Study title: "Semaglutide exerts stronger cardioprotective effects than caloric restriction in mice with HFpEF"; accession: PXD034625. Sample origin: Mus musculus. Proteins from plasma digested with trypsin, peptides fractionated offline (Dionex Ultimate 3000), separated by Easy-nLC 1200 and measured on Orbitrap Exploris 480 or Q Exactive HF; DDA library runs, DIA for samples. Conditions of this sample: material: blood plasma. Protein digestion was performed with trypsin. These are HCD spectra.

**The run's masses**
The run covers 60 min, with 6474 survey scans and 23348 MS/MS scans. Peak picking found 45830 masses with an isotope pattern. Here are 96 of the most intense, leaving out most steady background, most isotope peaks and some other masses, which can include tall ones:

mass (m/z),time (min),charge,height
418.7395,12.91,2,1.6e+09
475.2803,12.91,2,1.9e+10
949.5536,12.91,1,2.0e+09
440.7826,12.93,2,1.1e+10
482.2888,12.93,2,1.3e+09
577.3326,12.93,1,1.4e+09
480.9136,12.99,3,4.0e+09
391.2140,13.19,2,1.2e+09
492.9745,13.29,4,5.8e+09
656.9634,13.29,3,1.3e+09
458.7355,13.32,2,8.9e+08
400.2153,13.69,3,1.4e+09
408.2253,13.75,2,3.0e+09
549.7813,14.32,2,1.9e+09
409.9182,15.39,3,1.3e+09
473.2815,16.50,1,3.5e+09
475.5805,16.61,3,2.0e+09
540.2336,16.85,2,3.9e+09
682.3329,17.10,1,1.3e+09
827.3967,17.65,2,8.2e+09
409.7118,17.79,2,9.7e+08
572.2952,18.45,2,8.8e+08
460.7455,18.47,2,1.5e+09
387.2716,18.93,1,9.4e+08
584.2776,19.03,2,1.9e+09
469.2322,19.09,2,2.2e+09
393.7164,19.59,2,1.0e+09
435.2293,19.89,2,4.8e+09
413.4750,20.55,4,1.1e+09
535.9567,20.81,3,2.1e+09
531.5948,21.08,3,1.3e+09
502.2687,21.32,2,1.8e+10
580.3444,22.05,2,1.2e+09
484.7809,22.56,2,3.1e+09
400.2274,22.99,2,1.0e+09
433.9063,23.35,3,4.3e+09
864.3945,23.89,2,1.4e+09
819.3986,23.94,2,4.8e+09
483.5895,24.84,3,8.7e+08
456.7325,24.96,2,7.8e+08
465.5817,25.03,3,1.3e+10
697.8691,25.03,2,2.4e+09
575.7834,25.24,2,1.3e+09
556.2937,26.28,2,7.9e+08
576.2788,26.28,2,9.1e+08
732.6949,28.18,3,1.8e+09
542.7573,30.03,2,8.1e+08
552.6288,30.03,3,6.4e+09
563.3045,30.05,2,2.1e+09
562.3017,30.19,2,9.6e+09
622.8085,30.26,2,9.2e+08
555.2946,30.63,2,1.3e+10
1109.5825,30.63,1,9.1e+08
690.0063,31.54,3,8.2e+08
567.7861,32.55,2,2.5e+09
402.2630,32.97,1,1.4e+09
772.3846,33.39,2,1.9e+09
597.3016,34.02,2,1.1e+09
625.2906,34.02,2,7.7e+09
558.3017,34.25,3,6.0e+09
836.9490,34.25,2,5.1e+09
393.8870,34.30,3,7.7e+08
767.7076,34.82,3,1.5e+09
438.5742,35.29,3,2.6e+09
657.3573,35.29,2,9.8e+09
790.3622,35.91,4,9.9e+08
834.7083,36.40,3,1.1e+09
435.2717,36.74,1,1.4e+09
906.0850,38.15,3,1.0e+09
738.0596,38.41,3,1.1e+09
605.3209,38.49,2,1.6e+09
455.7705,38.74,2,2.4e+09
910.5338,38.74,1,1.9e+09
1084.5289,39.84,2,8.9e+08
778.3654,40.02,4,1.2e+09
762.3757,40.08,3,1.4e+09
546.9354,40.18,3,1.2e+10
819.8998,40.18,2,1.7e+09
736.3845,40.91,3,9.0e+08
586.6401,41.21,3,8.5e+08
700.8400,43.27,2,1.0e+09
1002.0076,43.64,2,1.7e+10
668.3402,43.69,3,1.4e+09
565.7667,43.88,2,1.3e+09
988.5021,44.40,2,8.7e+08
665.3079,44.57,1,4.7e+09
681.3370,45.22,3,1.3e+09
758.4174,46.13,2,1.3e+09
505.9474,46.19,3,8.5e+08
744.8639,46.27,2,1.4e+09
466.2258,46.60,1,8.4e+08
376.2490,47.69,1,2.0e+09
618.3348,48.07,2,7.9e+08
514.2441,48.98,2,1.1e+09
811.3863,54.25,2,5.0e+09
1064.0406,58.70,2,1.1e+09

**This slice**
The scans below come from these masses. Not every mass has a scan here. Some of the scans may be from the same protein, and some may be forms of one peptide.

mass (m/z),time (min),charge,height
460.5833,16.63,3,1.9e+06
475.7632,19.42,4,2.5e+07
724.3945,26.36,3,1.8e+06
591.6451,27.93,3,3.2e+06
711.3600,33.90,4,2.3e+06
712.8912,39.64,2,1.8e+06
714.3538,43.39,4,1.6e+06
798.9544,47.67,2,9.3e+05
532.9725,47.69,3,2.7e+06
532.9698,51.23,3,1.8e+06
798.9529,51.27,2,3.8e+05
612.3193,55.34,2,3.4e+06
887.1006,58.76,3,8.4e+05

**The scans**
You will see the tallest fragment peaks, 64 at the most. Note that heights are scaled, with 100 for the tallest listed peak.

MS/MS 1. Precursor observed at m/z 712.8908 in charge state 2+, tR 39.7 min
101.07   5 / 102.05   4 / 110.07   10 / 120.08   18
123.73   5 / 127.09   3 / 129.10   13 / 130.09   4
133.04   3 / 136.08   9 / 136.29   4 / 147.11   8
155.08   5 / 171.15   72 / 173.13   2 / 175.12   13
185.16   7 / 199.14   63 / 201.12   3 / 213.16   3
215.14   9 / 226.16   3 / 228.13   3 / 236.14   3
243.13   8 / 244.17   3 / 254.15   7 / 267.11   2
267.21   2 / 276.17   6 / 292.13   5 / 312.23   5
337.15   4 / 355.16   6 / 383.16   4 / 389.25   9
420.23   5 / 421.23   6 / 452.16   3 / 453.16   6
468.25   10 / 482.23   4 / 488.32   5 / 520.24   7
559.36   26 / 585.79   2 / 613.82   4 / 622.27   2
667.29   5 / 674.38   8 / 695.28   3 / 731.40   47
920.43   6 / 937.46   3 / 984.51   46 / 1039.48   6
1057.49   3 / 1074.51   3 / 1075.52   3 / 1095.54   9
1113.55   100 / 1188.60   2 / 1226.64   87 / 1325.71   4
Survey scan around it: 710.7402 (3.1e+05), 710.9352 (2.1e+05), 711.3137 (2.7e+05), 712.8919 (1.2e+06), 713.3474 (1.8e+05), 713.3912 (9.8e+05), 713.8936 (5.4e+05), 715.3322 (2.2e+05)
Peak labels:
175.12,y1 +R
276.17,y2 +T
389.25,y3 +L
488.32,y4 +V
559.36,y5 +A
674.38,y6 +D
731.40,y7 +G
984.51,y10 +D[Dehydrated]GV
1113.55,y11 +E
1226.64,y12 +I
613.82,y12++
1325.71,y13 +V
199.14,b2 +VV
312.23,b3 +I
937.46,b10
1095.54,y11-H2O
171.15,a2
185.16,int. VI-CO
213.16,int. VI
215.14,int. LT
243.13,int. IE
383.16,int. ED[Dehydrated]GV
102.05,immonium E
Leading candidate: VVIED[Dehydrated]GVGDAVLTR
ID confidence: probable

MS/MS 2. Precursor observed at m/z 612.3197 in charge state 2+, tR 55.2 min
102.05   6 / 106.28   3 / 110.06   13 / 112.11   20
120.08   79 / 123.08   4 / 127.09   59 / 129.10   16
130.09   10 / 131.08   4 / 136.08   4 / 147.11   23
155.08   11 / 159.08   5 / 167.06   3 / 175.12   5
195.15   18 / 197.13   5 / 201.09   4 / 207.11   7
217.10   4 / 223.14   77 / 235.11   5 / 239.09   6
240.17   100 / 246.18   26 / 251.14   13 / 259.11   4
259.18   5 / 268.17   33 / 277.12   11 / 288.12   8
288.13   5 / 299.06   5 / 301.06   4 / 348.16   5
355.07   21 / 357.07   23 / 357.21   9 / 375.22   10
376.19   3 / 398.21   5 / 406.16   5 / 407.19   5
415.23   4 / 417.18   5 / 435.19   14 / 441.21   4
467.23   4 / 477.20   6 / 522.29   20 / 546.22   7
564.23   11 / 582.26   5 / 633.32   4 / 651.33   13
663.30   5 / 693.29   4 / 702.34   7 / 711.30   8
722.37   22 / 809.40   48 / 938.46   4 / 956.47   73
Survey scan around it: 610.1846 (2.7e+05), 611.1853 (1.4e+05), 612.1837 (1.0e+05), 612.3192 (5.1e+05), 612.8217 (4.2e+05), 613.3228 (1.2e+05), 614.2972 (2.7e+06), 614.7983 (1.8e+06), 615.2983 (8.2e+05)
Peak labels:
147.11,y1 +K
246.18,y2 +V
375.22,y3 +E
522.29,y4 +F
651.33,y5 +E
722.37,y6 +A
809.40,y7 +S
956.47,y8 +F
155.08,b1 +[Delta:H(2)C(2)]-Q
268.17,b2 +I
415.23,b3 +F
702.34,b6 +SAE
129.10,y1-H2O
130.09,y1-NH3
357.21,y3-H2O
633.32,y5-H2O
938.46,y8-H2O
251.14,b2-NH3
398.21,b3-NH3
127.09,a1
240.17,a2
131.08,int. SA-CO
159.08,int. SA
201.09,int. AE
207.11,int. FS-CO
217.10,int. FS-H2O
235.11,int. FS
259.11,int. EF-H2O
277.12,int. EF
288.12,int. SAE
348.16,int. AEF
376.19,int. FEV
406.16,int. EFE
435.19,int. FSAE
477.20,int. AEFE
102.05,immonium E
120.08,immonium F
Leading candidate: [Delta:H(2)C(2)]-QIFSAEFEVK
ID confidence: probable

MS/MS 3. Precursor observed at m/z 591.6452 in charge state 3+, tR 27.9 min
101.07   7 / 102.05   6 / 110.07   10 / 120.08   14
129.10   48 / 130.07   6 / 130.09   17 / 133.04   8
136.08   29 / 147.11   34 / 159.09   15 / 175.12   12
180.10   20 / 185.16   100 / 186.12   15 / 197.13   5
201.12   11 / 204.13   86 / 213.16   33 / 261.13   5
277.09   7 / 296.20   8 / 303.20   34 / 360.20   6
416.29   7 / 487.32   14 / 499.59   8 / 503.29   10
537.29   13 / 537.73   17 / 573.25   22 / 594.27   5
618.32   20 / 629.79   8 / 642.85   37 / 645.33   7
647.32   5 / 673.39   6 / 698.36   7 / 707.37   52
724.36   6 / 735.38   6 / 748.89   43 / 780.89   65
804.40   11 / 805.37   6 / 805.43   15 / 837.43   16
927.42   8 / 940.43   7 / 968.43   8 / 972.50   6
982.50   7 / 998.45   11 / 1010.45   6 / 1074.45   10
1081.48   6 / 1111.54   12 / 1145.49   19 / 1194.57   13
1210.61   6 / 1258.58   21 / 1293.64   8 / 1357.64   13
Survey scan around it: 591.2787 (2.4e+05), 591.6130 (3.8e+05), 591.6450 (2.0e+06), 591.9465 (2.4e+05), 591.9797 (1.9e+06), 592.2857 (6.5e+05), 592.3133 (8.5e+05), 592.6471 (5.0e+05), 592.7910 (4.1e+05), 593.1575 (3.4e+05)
Peak labels:
147.11,y1 +K
204.13,y2 +G
303.20,y3 +V
416.29,y4 +L
487.32,y5 +A
673.39,y7 +AD
972.50,y10 +PSN[Deamidated]
642.85,y13++ +GVR
707.37,y14++ +E
780.89,y15++ +M[Oxidation]
837.43,y16++ +L
213.16,b2 +VL
360.20,b3 +M[Oxidation]
1357.64,b13
129.10,y1-H2O
130.09,y1-NH3
186.12,y2-H2O
698.36,y14-H2O++
748.89,y15-CH4SO++
805.43,y16-CH4SO++
296.20,b3-CH4SO
1293.64,b13-CH4SO
185.16,a2
261.13,int. LM[Oxidation]
277.09,int. M[Oxidation]E
102.05,immonium E
Leading candidate: VLM[Oxidation]EGVRPSN[Deamidated]ADALVGK
ID confidence: probable

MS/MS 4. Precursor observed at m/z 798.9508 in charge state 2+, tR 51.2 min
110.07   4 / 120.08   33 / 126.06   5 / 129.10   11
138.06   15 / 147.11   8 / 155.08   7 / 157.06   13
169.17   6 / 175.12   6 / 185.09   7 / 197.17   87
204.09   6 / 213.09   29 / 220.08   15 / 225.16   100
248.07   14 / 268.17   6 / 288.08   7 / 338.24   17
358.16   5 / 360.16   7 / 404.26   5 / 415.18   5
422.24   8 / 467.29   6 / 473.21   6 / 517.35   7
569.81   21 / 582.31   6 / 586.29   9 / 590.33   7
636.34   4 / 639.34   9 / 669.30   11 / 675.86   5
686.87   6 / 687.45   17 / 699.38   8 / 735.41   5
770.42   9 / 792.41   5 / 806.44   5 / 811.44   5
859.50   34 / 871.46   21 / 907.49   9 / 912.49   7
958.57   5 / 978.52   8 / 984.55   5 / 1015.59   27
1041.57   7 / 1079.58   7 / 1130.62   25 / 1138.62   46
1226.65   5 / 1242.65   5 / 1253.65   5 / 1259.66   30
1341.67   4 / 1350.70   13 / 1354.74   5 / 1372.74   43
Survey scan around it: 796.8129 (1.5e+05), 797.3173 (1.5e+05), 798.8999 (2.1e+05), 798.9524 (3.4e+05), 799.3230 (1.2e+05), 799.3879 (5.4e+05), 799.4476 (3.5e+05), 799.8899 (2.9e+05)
Peak labels:
147.11,y1 +K
404.26,y3 +TR
517.35,y4 +L
687.45,y6 +AV
859.50,y8 +GD
958.57,y9 +V
1015.59,y10 +G
1130.62,y11 +D
1259.66,y12 +E
1372.74,y13 +I
686.87,y13++
225.16,b2 +[Delta:H(2)C(2)]-VV
338.24,b3 +I
467.29,b4 +E
582.31,b5 +D
639.34,b6 +G
129.10,y1-H2O
1354.74,y13-H2O
197.17,a2
358.16,int. IED
415.18,int. IEDG
Leading candidate: [Delta:H(2)C(2)]-VVIEDGVGDAVLTRK
ID confidence: likely

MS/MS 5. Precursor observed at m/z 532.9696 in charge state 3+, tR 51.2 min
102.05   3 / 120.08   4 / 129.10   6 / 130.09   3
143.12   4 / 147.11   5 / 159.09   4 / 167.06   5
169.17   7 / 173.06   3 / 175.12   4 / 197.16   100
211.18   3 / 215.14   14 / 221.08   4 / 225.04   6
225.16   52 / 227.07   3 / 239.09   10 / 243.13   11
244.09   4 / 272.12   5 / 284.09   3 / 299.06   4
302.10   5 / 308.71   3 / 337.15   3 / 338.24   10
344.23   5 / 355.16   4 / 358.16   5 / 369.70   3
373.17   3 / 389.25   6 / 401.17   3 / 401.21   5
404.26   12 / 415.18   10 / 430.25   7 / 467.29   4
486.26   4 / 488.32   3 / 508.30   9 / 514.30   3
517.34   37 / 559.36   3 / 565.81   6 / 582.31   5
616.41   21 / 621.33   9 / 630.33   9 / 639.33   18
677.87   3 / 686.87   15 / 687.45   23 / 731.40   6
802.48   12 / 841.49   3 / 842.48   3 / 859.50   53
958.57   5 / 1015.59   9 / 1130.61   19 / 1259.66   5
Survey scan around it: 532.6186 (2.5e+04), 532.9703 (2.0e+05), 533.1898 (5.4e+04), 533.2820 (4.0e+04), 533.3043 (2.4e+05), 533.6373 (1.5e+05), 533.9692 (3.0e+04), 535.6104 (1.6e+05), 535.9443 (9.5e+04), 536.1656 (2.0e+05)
Peak labels:
147.11,y1 +K
404.26,y3 +TR
517.34,y4 +L
616.41,y5 +V
308.71,y5++
687.45,y6 +A
344.23,y6++
802.48,y7 +D
859.50,y8 +G
430.25,y8++
958.57,y9 +V
1015.59,y10 +G
508.30,y10++
1130.61,y11 +D
565.81,y11++
1259.66,y12 +E
630.33,y12++
686.87,y13++ +I
225.16,b2 +[Delta:H(2)C(2)]-VV
338.24,b3 +I
467.29,b4 +E
582.31,b5 +D
639.33,b6 +G
129.10,y1-H2O
130.09,y1-NH3
841.49,y8-H2O
842.48,y8-NH3
677.87,y13-H2O++
621.33,b6-H2O
197.16,a2
173.06,int. DG
215.14,int. LT
243.13,int. IE
244.09,int. GDA
272.12,int. DGV
284.09,int. EDG-H2O
302.10,int. EDG
358.16,int. IED
401.17,int. EDGV
415.18,int. IEDG
102.05,immonium E
Leading candidate: [Delta:H(2)C(2)]-VVIEDGVGDAVLTRK
ID confidence: probable

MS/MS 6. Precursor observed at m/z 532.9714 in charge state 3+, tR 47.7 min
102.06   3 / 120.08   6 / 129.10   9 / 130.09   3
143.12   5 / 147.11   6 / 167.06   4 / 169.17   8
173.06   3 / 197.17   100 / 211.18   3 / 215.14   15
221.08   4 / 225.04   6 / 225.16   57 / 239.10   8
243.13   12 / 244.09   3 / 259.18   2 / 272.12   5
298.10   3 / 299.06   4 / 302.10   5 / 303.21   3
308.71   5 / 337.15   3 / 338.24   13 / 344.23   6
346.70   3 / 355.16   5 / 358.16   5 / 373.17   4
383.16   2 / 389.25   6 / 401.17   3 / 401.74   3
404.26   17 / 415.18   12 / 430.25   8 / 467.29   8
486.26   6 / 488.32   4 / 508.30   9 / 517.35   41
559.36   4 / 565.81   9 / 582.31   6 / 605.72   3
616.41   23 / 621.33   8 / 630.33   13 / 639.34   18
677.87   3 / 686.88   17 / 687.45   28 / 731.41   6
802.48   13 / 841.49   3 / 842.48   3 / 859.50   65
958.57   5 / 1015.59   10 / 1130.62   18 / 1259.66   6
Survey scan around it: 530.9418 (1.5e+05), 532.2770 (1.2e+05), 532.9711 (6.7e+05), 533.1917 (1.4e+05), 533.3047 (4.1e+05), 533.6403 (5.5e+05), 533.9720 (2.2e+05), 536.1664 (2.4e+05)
Same precursor as scan 5, but 4 min earlier. Recurring here: scan 5's y9, y10, y10++, y11, y11++, y12, y12++ and y13++.
Peak labels:
147.11,y1 +K
303.21,y2 +R
404.26,y3 +T
517.35,y4 +L
259.18,y4++
616.41,y5 +V
308.71,y5++
687.45,y6 +A
344.23,y6++
802.48,y7 +D
401.74,y7++
859.50,y8 +G
430.25,y8++
958.57,y9 +V
1015.59,y10 +G
508.30,y10++
1130.62,y11 +D
565.81,y11++
1259.66,y12 +E
630.33,y12++
686.88,y13++ +I
225.16,b2 +[Delta:H(2)C(2)]-VV
338.24,b3 +I
467.29,b4 +E
582.31,b5 +D
639.34,b6 +G
129.10,y1-H2O
130.09,y1-NH3
841.49,y8-H2O
842.48,y8-NH3
677.87,y13-H2O++
621.33,b6-H2O
197.17,a2
173.06,int. DG
215.14,int. LT
243.13,int. IE
244.09,int. GDA
272.12,int. DGV
302.10,int. EDG
358.16,int. IED
401.17,int. EDGV
415.18,int. IEDG
102.06,immonium E
Leading candidate: [Delta:H(2)C(2)]-VVIEDGVGDAVLTRK
ID confidence: probable

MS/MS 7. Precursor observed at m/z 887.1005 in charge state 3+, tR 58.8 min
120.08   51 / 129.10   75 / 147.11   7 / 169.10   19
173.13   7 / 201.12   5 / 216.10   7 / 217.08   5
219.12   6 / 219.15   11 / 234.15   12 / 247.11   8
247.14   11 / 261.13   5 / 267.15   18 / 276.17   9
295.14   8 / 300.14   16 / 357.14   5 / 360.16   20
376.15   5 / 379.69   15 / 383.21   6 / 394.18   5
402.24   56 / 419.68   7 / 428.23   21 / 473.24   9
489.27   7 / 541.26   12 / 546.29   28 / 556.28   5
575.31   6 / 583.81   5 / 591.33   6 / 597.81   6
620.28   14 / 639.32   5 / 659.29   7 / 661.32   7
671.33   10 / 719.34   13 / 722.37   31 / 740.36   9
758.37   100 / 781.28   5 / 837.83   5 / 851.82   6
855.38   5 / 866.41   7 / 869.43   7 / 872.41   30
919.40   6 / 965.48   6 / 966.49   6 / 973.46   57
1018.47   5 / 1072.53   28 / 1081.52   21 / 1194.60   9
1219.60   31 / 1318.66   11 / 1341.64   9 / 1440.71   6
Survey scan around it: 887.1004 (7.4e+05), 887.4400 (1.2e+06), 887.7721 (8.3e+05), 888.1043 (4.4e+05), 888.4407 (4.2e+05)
Peak labels:
147.11,y1 +K
234.15,y2 +S
402.24,y4 +PA
489.27,y5 +S
546.29,y6 +G
661.32,y7 +D
758.37,y8 +P
379.69,y8++
872.41,y9 +N
973.46,y10 +T
1072.53,y11 +V
1219.60,y12 +F
1318.66,y13 +V
295.14,b2 +FF
591.33,b5 +KPA
722.37,b6 +M
966.49,b8 +PF
1081.52,b9 +D
541.26,b9++
1194.60,b10 +L
597.81,b10++
1341.64,b11 +M[Oxidation]
671.33,b11++
1440.71,b12 +V
129.10,y1-H2O
740.36,y8-H2O
855.38,y9-NH3
267.15,a2
169.10,int. PA
173.13,int. VT-CO
201.12,int. VT
216.10,int. TN
219.12,int. M[Oxidation]V-CO
219.15,int. VF-CO
247.11,int. M[Oxidation]V
247.14,int. VF
261.13,int. LM[Oxidation]
276.17,int. FK
300.14,int. PAM
357.14,int. PDGS
360.16,int. PFD
376.15,int. DLM[Oxidation]
394.18,int. M[Oxidation]VF
428.23,int. KPAM
473.24,int. PFDL
620.28,int. PFDLM[Oxidation]
659.29,int. PAMPFD
719.34,int. PFDLM[Oxidation]V
120.08,immonium F
Leading candidate: FFKPAMPFDLM[Oxidation]VFVTNPDGSPASK
ID confidence: confident

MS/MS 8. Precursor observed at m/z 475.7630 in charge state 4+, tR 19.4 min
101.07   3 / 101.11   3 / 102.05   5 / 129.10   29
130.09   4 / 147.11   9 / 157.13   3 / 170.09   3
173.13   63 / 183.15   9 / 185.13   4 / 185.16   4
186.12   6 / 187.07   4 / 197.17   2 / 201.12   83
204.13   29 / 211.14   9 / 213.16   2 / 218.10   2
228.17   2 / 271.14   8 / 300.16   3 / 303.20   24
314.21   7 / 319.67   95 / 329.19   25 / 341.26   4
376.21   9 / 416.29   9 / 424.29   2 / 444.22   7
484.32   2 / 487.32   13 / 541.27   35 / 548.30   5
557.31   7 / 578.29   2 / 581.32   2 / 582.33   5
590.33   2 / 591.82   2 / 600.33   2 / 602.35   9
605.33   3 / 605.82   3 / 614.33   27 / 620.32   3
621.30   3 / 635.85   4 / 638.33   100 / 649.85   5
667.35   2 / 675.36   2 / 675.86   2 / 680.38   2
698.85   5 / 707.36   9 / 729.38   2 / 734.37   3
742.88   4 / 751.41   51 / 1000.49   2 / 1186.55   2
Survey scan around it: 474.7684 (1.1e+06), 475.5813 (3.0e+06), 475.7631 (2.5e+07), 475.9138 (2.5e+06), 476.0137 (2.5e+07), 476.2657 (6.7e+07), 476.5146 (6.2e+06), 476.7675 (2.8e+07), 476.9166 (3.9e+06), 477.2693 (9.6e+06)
Compared with scan 3, this peptide measures about 127.11 Da heavier. The peaks in common include that scan's y1, y2, y3, y4 and y5.
Peak labels:
147.11,y1 +K
204.13,y2 +G
303.20,y3 +V
416.29,y4 +L
487.32,y5 +A
602.35,y6 +D
228.17,b2 +KV
341.26,b3 +L
557.31,b10++
614.33,b11++ +N
649.85,b12++ +A
707.36,b13++ +D
742.88,b14++ +A
129.10,y1-H2O
130.09,y1-NH3
186.12,y2-H2O
211.14,b2-NH3
424.29,b4-CH4SO
548.30,b10-H2O++
605.33,b11-H2O++
605.82,b11-NH3++
698.85,b13-NH3++
734.37,b14-NH3++
101.11,a1
300.16,int. DAL
102.05,immonium E
Leading candidate: KVLM[Oxidation]EGVRPSNADALVGK
ID confidence: confident
Likely interfering peptide: TVLPPDGPR (2+), giving b2 201.12, b3 314.21, y3 329.19, y4 444.22, y5 541.27, y6 638.33, y7 751.41

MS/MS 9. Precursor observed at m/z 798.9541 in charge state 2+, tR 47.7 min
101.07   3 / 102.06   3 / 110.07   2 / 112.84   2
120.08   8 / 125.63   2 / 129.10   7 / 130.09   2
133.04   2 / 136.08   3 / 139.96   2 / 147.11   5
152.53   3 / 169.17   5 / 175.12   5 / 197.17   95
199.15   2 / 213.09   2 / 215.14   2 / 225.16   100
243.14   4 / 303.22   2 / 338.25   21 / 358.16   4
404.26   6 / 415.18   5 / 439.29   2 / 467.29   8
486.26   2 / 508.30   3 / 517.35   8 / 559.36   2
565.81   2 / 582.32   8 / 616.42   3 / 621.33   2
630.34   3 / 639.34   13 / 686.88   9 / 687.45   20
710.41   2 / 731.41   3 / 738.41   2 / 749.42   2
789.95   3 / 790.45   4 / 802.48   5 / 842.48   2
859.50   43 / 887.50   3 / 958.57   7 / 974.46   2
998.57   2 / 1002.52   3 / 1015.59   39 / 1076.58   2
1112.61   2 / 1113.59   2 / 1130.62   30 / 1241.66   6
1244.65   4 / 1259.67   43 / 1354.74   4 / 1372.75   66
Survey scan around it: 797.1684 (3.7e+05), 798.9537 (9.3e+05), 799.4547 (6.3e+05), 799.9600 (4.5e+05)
Same neutral mass as scan 6, at another charge and at about the same time. Recurring here: that scan's y9, y10, y10++, y11, y11++, y12, y12++ and y13++.
Peak labels:
147.11,y1 +K
303.22,y2 +R
404.26,y3 +T
517.35,y4 +L
616.42,y5 +V
687.45,y6 +A
802.48,y7 +D
859.50,y8 +G
958.57,y9 +V
1015.59,y10 +G
508.30,y10++
1130.62,y11 +D
565.81,y11++
1259.67,y12 +E
630.34,y12++
1372.75,y13 +I
686.88,y13++
225.16,b2 +[Delta:H(2)C(2)]-VV
338.25,b3 +I
467.29,b4 +E
582.32,b5 +D
639.34,b6 +G
738.41,b7 +V
129.10,y1-H2O
130.09,y1-NH3
842.48,y8-NH3
998.57,y10-NH3
1112.61,y11-H2O
1113.59,y11-NH3
1241.66,y12-H2O
1354.74,y13-H2O
621.33,b6-H2O
197.17,a2
439.29,a4
710.41,a7
789.95,p-H2O++
215.14,int. LT
243.14,int. IE
358.16,int. IED
415.18,int. IEDG
102.06,immonium E
790.45,p-H2O++ 13C
Leading candidate: [Delta:H(2)C(2)]-VVIEDGVGDAVLTRK
ID confidence: likely

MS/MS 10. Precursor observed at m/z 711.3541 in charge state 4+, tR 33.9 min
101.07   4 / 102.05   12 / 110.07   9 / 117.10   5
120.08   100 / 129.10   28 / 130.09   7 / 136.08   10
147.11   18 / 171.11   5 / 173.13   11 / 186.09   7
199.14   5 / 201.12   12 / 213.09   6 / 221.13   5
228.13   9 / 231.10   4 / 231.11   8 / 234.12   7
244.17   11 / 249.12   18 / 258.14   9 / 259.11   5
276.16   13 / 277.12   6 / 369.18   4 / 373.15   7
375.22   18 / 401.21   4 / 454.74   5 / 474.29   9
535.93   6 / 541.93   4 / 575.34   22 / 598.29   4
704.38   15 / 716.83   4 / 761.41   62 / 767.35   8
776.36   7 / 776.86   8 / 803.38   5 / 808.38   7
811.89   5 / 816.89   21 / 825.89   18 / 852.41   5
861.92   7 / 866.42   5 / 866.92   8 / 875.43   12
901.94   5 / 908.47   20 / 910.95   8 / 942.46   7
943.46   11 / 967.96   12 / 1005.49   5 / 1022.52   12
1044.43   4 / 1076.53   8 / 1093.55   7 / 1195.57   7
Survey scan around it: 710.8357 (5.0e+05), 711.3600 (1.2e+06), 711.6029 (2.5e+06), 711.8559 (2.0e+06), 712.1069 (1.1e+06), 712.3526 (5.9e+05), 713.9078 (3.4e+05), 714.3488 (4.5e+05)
Peak labels:
147.11,y1 +K
276.16,y2 +E
375.22,y3 +V
474.29,y4 +V
575.34,y5 +T
704.38,y6 +E
761.41,y7 +G
908.47,y8 +F
454.74,y8++
1022.52,y9 +N
1093.55,y10 +A
277.12,b2 +EF
776.36,b13++
825.89,b14++ +V
875.43,b15++ +V
910.95,b16++ +A
967.96,b17++ +N
129.10,y1-H2O
130.09,y1-NH3
258.14,y2-H2O
1005.49,y9-NH3
1076.53,y10-NH3
259.11,b2-H2O
373.15,b3-H2O
716.83,b12-H2O++
767.35,b13-H2O++
816.89,b14-H2O++
866.42,b15-H2O++
901.94,b16-H2O++
102.05,a1
249.12,a2
171.11,int. VA
173.13,int. VT-CO
186.09,int. AN
199.14,int. VV
201.12,int. VT
213.09,int. ET-H2O
231.10,int. ET
110.07,immonium H
120.08,immonium F
136.08,immonium Y
776.86,b13++ 13C
866.92,b15-H2O++ 13C
Leading candidate: EFNSDKEGH[Oxidation]KYVTVVANFGETVVEK
ID confidence: possible

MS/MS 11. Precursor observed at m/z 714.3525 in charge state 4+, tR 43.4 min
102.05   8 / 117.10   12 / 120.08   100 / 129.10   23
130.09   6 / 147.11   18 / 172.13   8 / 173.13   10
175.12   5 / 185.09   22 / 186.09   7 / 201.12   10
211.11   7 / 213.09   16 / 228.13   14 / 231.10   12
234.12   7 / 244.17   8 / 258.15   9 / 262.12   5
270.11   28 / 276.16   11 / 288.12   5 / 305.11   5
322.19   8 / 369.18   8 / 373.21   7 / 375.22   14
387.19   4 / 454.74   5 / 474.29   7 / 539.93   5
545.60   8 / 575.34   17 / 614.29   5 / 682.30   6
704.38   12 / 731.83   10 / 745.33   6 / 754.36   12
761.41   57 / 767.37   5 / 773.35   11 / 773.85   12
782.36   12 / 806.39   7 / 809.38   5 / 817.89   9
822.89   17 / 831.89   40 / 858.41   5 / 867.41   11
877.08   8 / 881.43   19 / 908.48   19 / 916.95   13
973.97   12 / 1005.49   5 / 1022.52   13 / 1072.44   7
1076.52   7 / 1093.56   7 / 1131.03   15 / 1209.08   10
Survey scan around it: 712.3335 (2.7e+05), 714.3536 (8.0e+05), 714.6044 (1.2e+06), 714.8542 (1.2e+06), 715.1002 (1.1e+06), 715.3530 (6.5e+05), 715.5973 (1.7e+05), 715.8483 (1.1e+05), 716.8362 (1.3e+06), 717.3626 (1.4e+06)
Peak labels:
147.11,y1 +K
276.16,y2 +E
375.22,y3 +V
474.29,y4 +V
575.34,y5 +T
704.38,y6 +E
761.41,y7 +G
908.48,y8 +F
454.74,y8++
1022.52,y9 +N
1093.56,y10 +A
305.11,b2 +[Formyl]-EF
1072.44,b9
682.30,b11++ +KY
731.83,b12++ +V
782.36,b13++ +T
831.89,b14++ +V
881.43,b15++ +V
916.95,b16++ +A
973.97,b17++ +N
129.10,y1-H2O
130.09,y1-NH3
258.15,y2-H2O
1005.49,y9-NH3
1076.52,y10-NH3
773.35,b13-H2O++
822.89,b14-H2O++
173.13,int. VT-CO
186.09,int. AN
201.12,int. VT
213.09,int. ET-H2O
231.10,int. ET
234.12,int. FN-CO
262.12,int. FN
270.11,int. GET-H2O
288.12,int. GET
387.19,int. GETV
102.05,immonium E
120.08,immonium F
773.85,b13-H2O++ 13C
Leading candidate: [Formyl]-EFNSDKEGHKYVTVVANFGETVVEK
ID confidence: likely
Other contenders: EFNS[Formyl]DKEGHKYVTVVANFGETVVEK (unlikely)

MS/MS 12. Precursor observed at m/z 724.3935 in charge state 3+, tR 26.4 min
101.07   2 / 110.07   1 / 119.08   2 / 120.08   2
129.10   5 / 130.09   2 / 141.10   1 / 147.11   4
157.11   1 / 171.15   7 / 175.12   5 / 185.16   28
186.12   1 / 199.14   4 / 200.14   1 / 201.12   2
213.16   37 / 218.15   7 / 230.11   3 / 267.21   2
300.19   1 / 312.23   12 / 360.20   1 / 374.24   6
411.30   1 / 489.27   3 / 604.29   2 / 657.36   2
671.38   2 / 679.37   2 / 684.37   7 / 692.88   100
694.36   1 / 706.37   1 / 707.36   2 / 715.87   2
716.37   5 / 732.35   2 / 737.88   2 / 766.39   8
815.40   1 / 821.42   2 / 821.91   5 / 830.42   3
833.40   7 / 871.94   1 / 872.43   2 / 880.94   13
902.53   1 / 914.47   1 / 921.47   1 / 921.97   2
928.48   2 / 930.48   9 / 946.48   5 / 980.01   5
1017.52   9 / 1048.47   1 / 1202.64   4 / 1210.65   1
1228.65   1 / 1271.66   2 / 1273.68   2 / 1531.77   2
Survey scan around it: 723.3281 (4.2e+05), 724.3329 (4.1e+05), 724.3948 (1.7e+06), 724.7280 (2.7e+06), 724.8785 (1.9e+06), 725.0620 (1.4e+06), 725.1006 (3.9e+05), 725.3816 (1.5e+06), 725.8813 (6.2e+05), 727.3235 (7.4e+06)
Peak labels:
147.11,y1 +K
218.15,y2 +A
374.24,y4 +GV
489.27,y5 +D
604.29,y6 +D
732.35,y7 +Q
833.40,y8 +T
946.48,y9 +L
1017.52,y10 +A
1202.64,y11 +K[Carbamidomethyl]
1273.68,y12 +A
694.36,y13++ +N
737.88,y14++ +S
1531.77,y15 +G
766.39,y15++
830.42,y16++ +Q
880.94,y17++ +T
930.48,y18++ +V
980.01,y19++ +V
213.16,b2 +VL
312.23,b3 +V
411.30,b4 +V
129.10,y1-H2O
130.09,y1-NH3
200.14,y2-H2O
201.12,y2-NH3
300.19,y3-NH3
821.42,y16-H2O++
821.91,y16-NH3++
871.94,y17-H2O++
872.43,y17-NH3++
921.47,y18-H2O++
921.97,y18-NH3++
185.16,a2
171.15,int. VV-CO
199.14,int. VV
230.11,int. TQ
101.07,immonium Q
Leading candidate: VLVVTQGSNAK[Carbamidomethyl]ALTQDDGVAK
ID confidence: probable

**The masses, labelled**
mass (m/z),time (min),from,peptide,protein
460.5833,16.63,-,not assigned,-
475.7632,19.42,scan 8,KVLM[Oxidation]EGVRPSNADALVGK,C3
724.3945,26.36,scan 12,VLVVTQGSNAK[Carbamidomethyl]ALTQDDGVAK,C3
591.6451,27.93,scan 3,VLM[Oxidation]EGVRPSN[Deamidated]ADALVGK,C3
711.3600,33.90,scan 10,EFNSDKEGH[Oxidation]KYVTVVANFGETVVEK (uncertain),"C3, if the peptide is right"
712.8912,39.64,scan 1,VVIED[Dehydrated]GVGDAVLTR,C3
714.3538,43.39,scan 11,[Formyl]-EFNSDKEGHKYVTVVANFGETVVEK (uncertain),"C3, if the peptide is right"
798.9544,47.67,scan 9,[Delta:H(2)C(2)]-VVIEDGVGDAVLTRK (uncertain),"C3, if the peptide is right"
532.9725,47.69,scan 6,[Delta:H(2)C(2)]-VVIEDGVGDAVLTRK,C3
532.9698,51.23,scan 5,[Delta:H(2)C(2)]-VVIEDGVGDAVLTRK,C3
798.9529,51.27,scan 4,[Delta:H(2)C(2)]-VVIEDGVGDAVLTRK (uncertain),"C3, if the peptide is right"
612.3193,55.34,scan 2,[Delta:H(2)C(2)]-QIFSAEFEVK,C3
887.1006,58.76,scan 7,FFKPAMPFDLM[Oxidation]VFVTNPDGSPASK,C3

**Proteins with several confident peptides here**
- Scans 1, 2, 3, 5, 6, 7, 8 and 12: 7 peptides of Complement C3 (C3, P01027). These scans cover residues 217-226, 292-323 and 364-408 of its 1663 residues. Scans 4, 9, 10 and 11 may belong here too.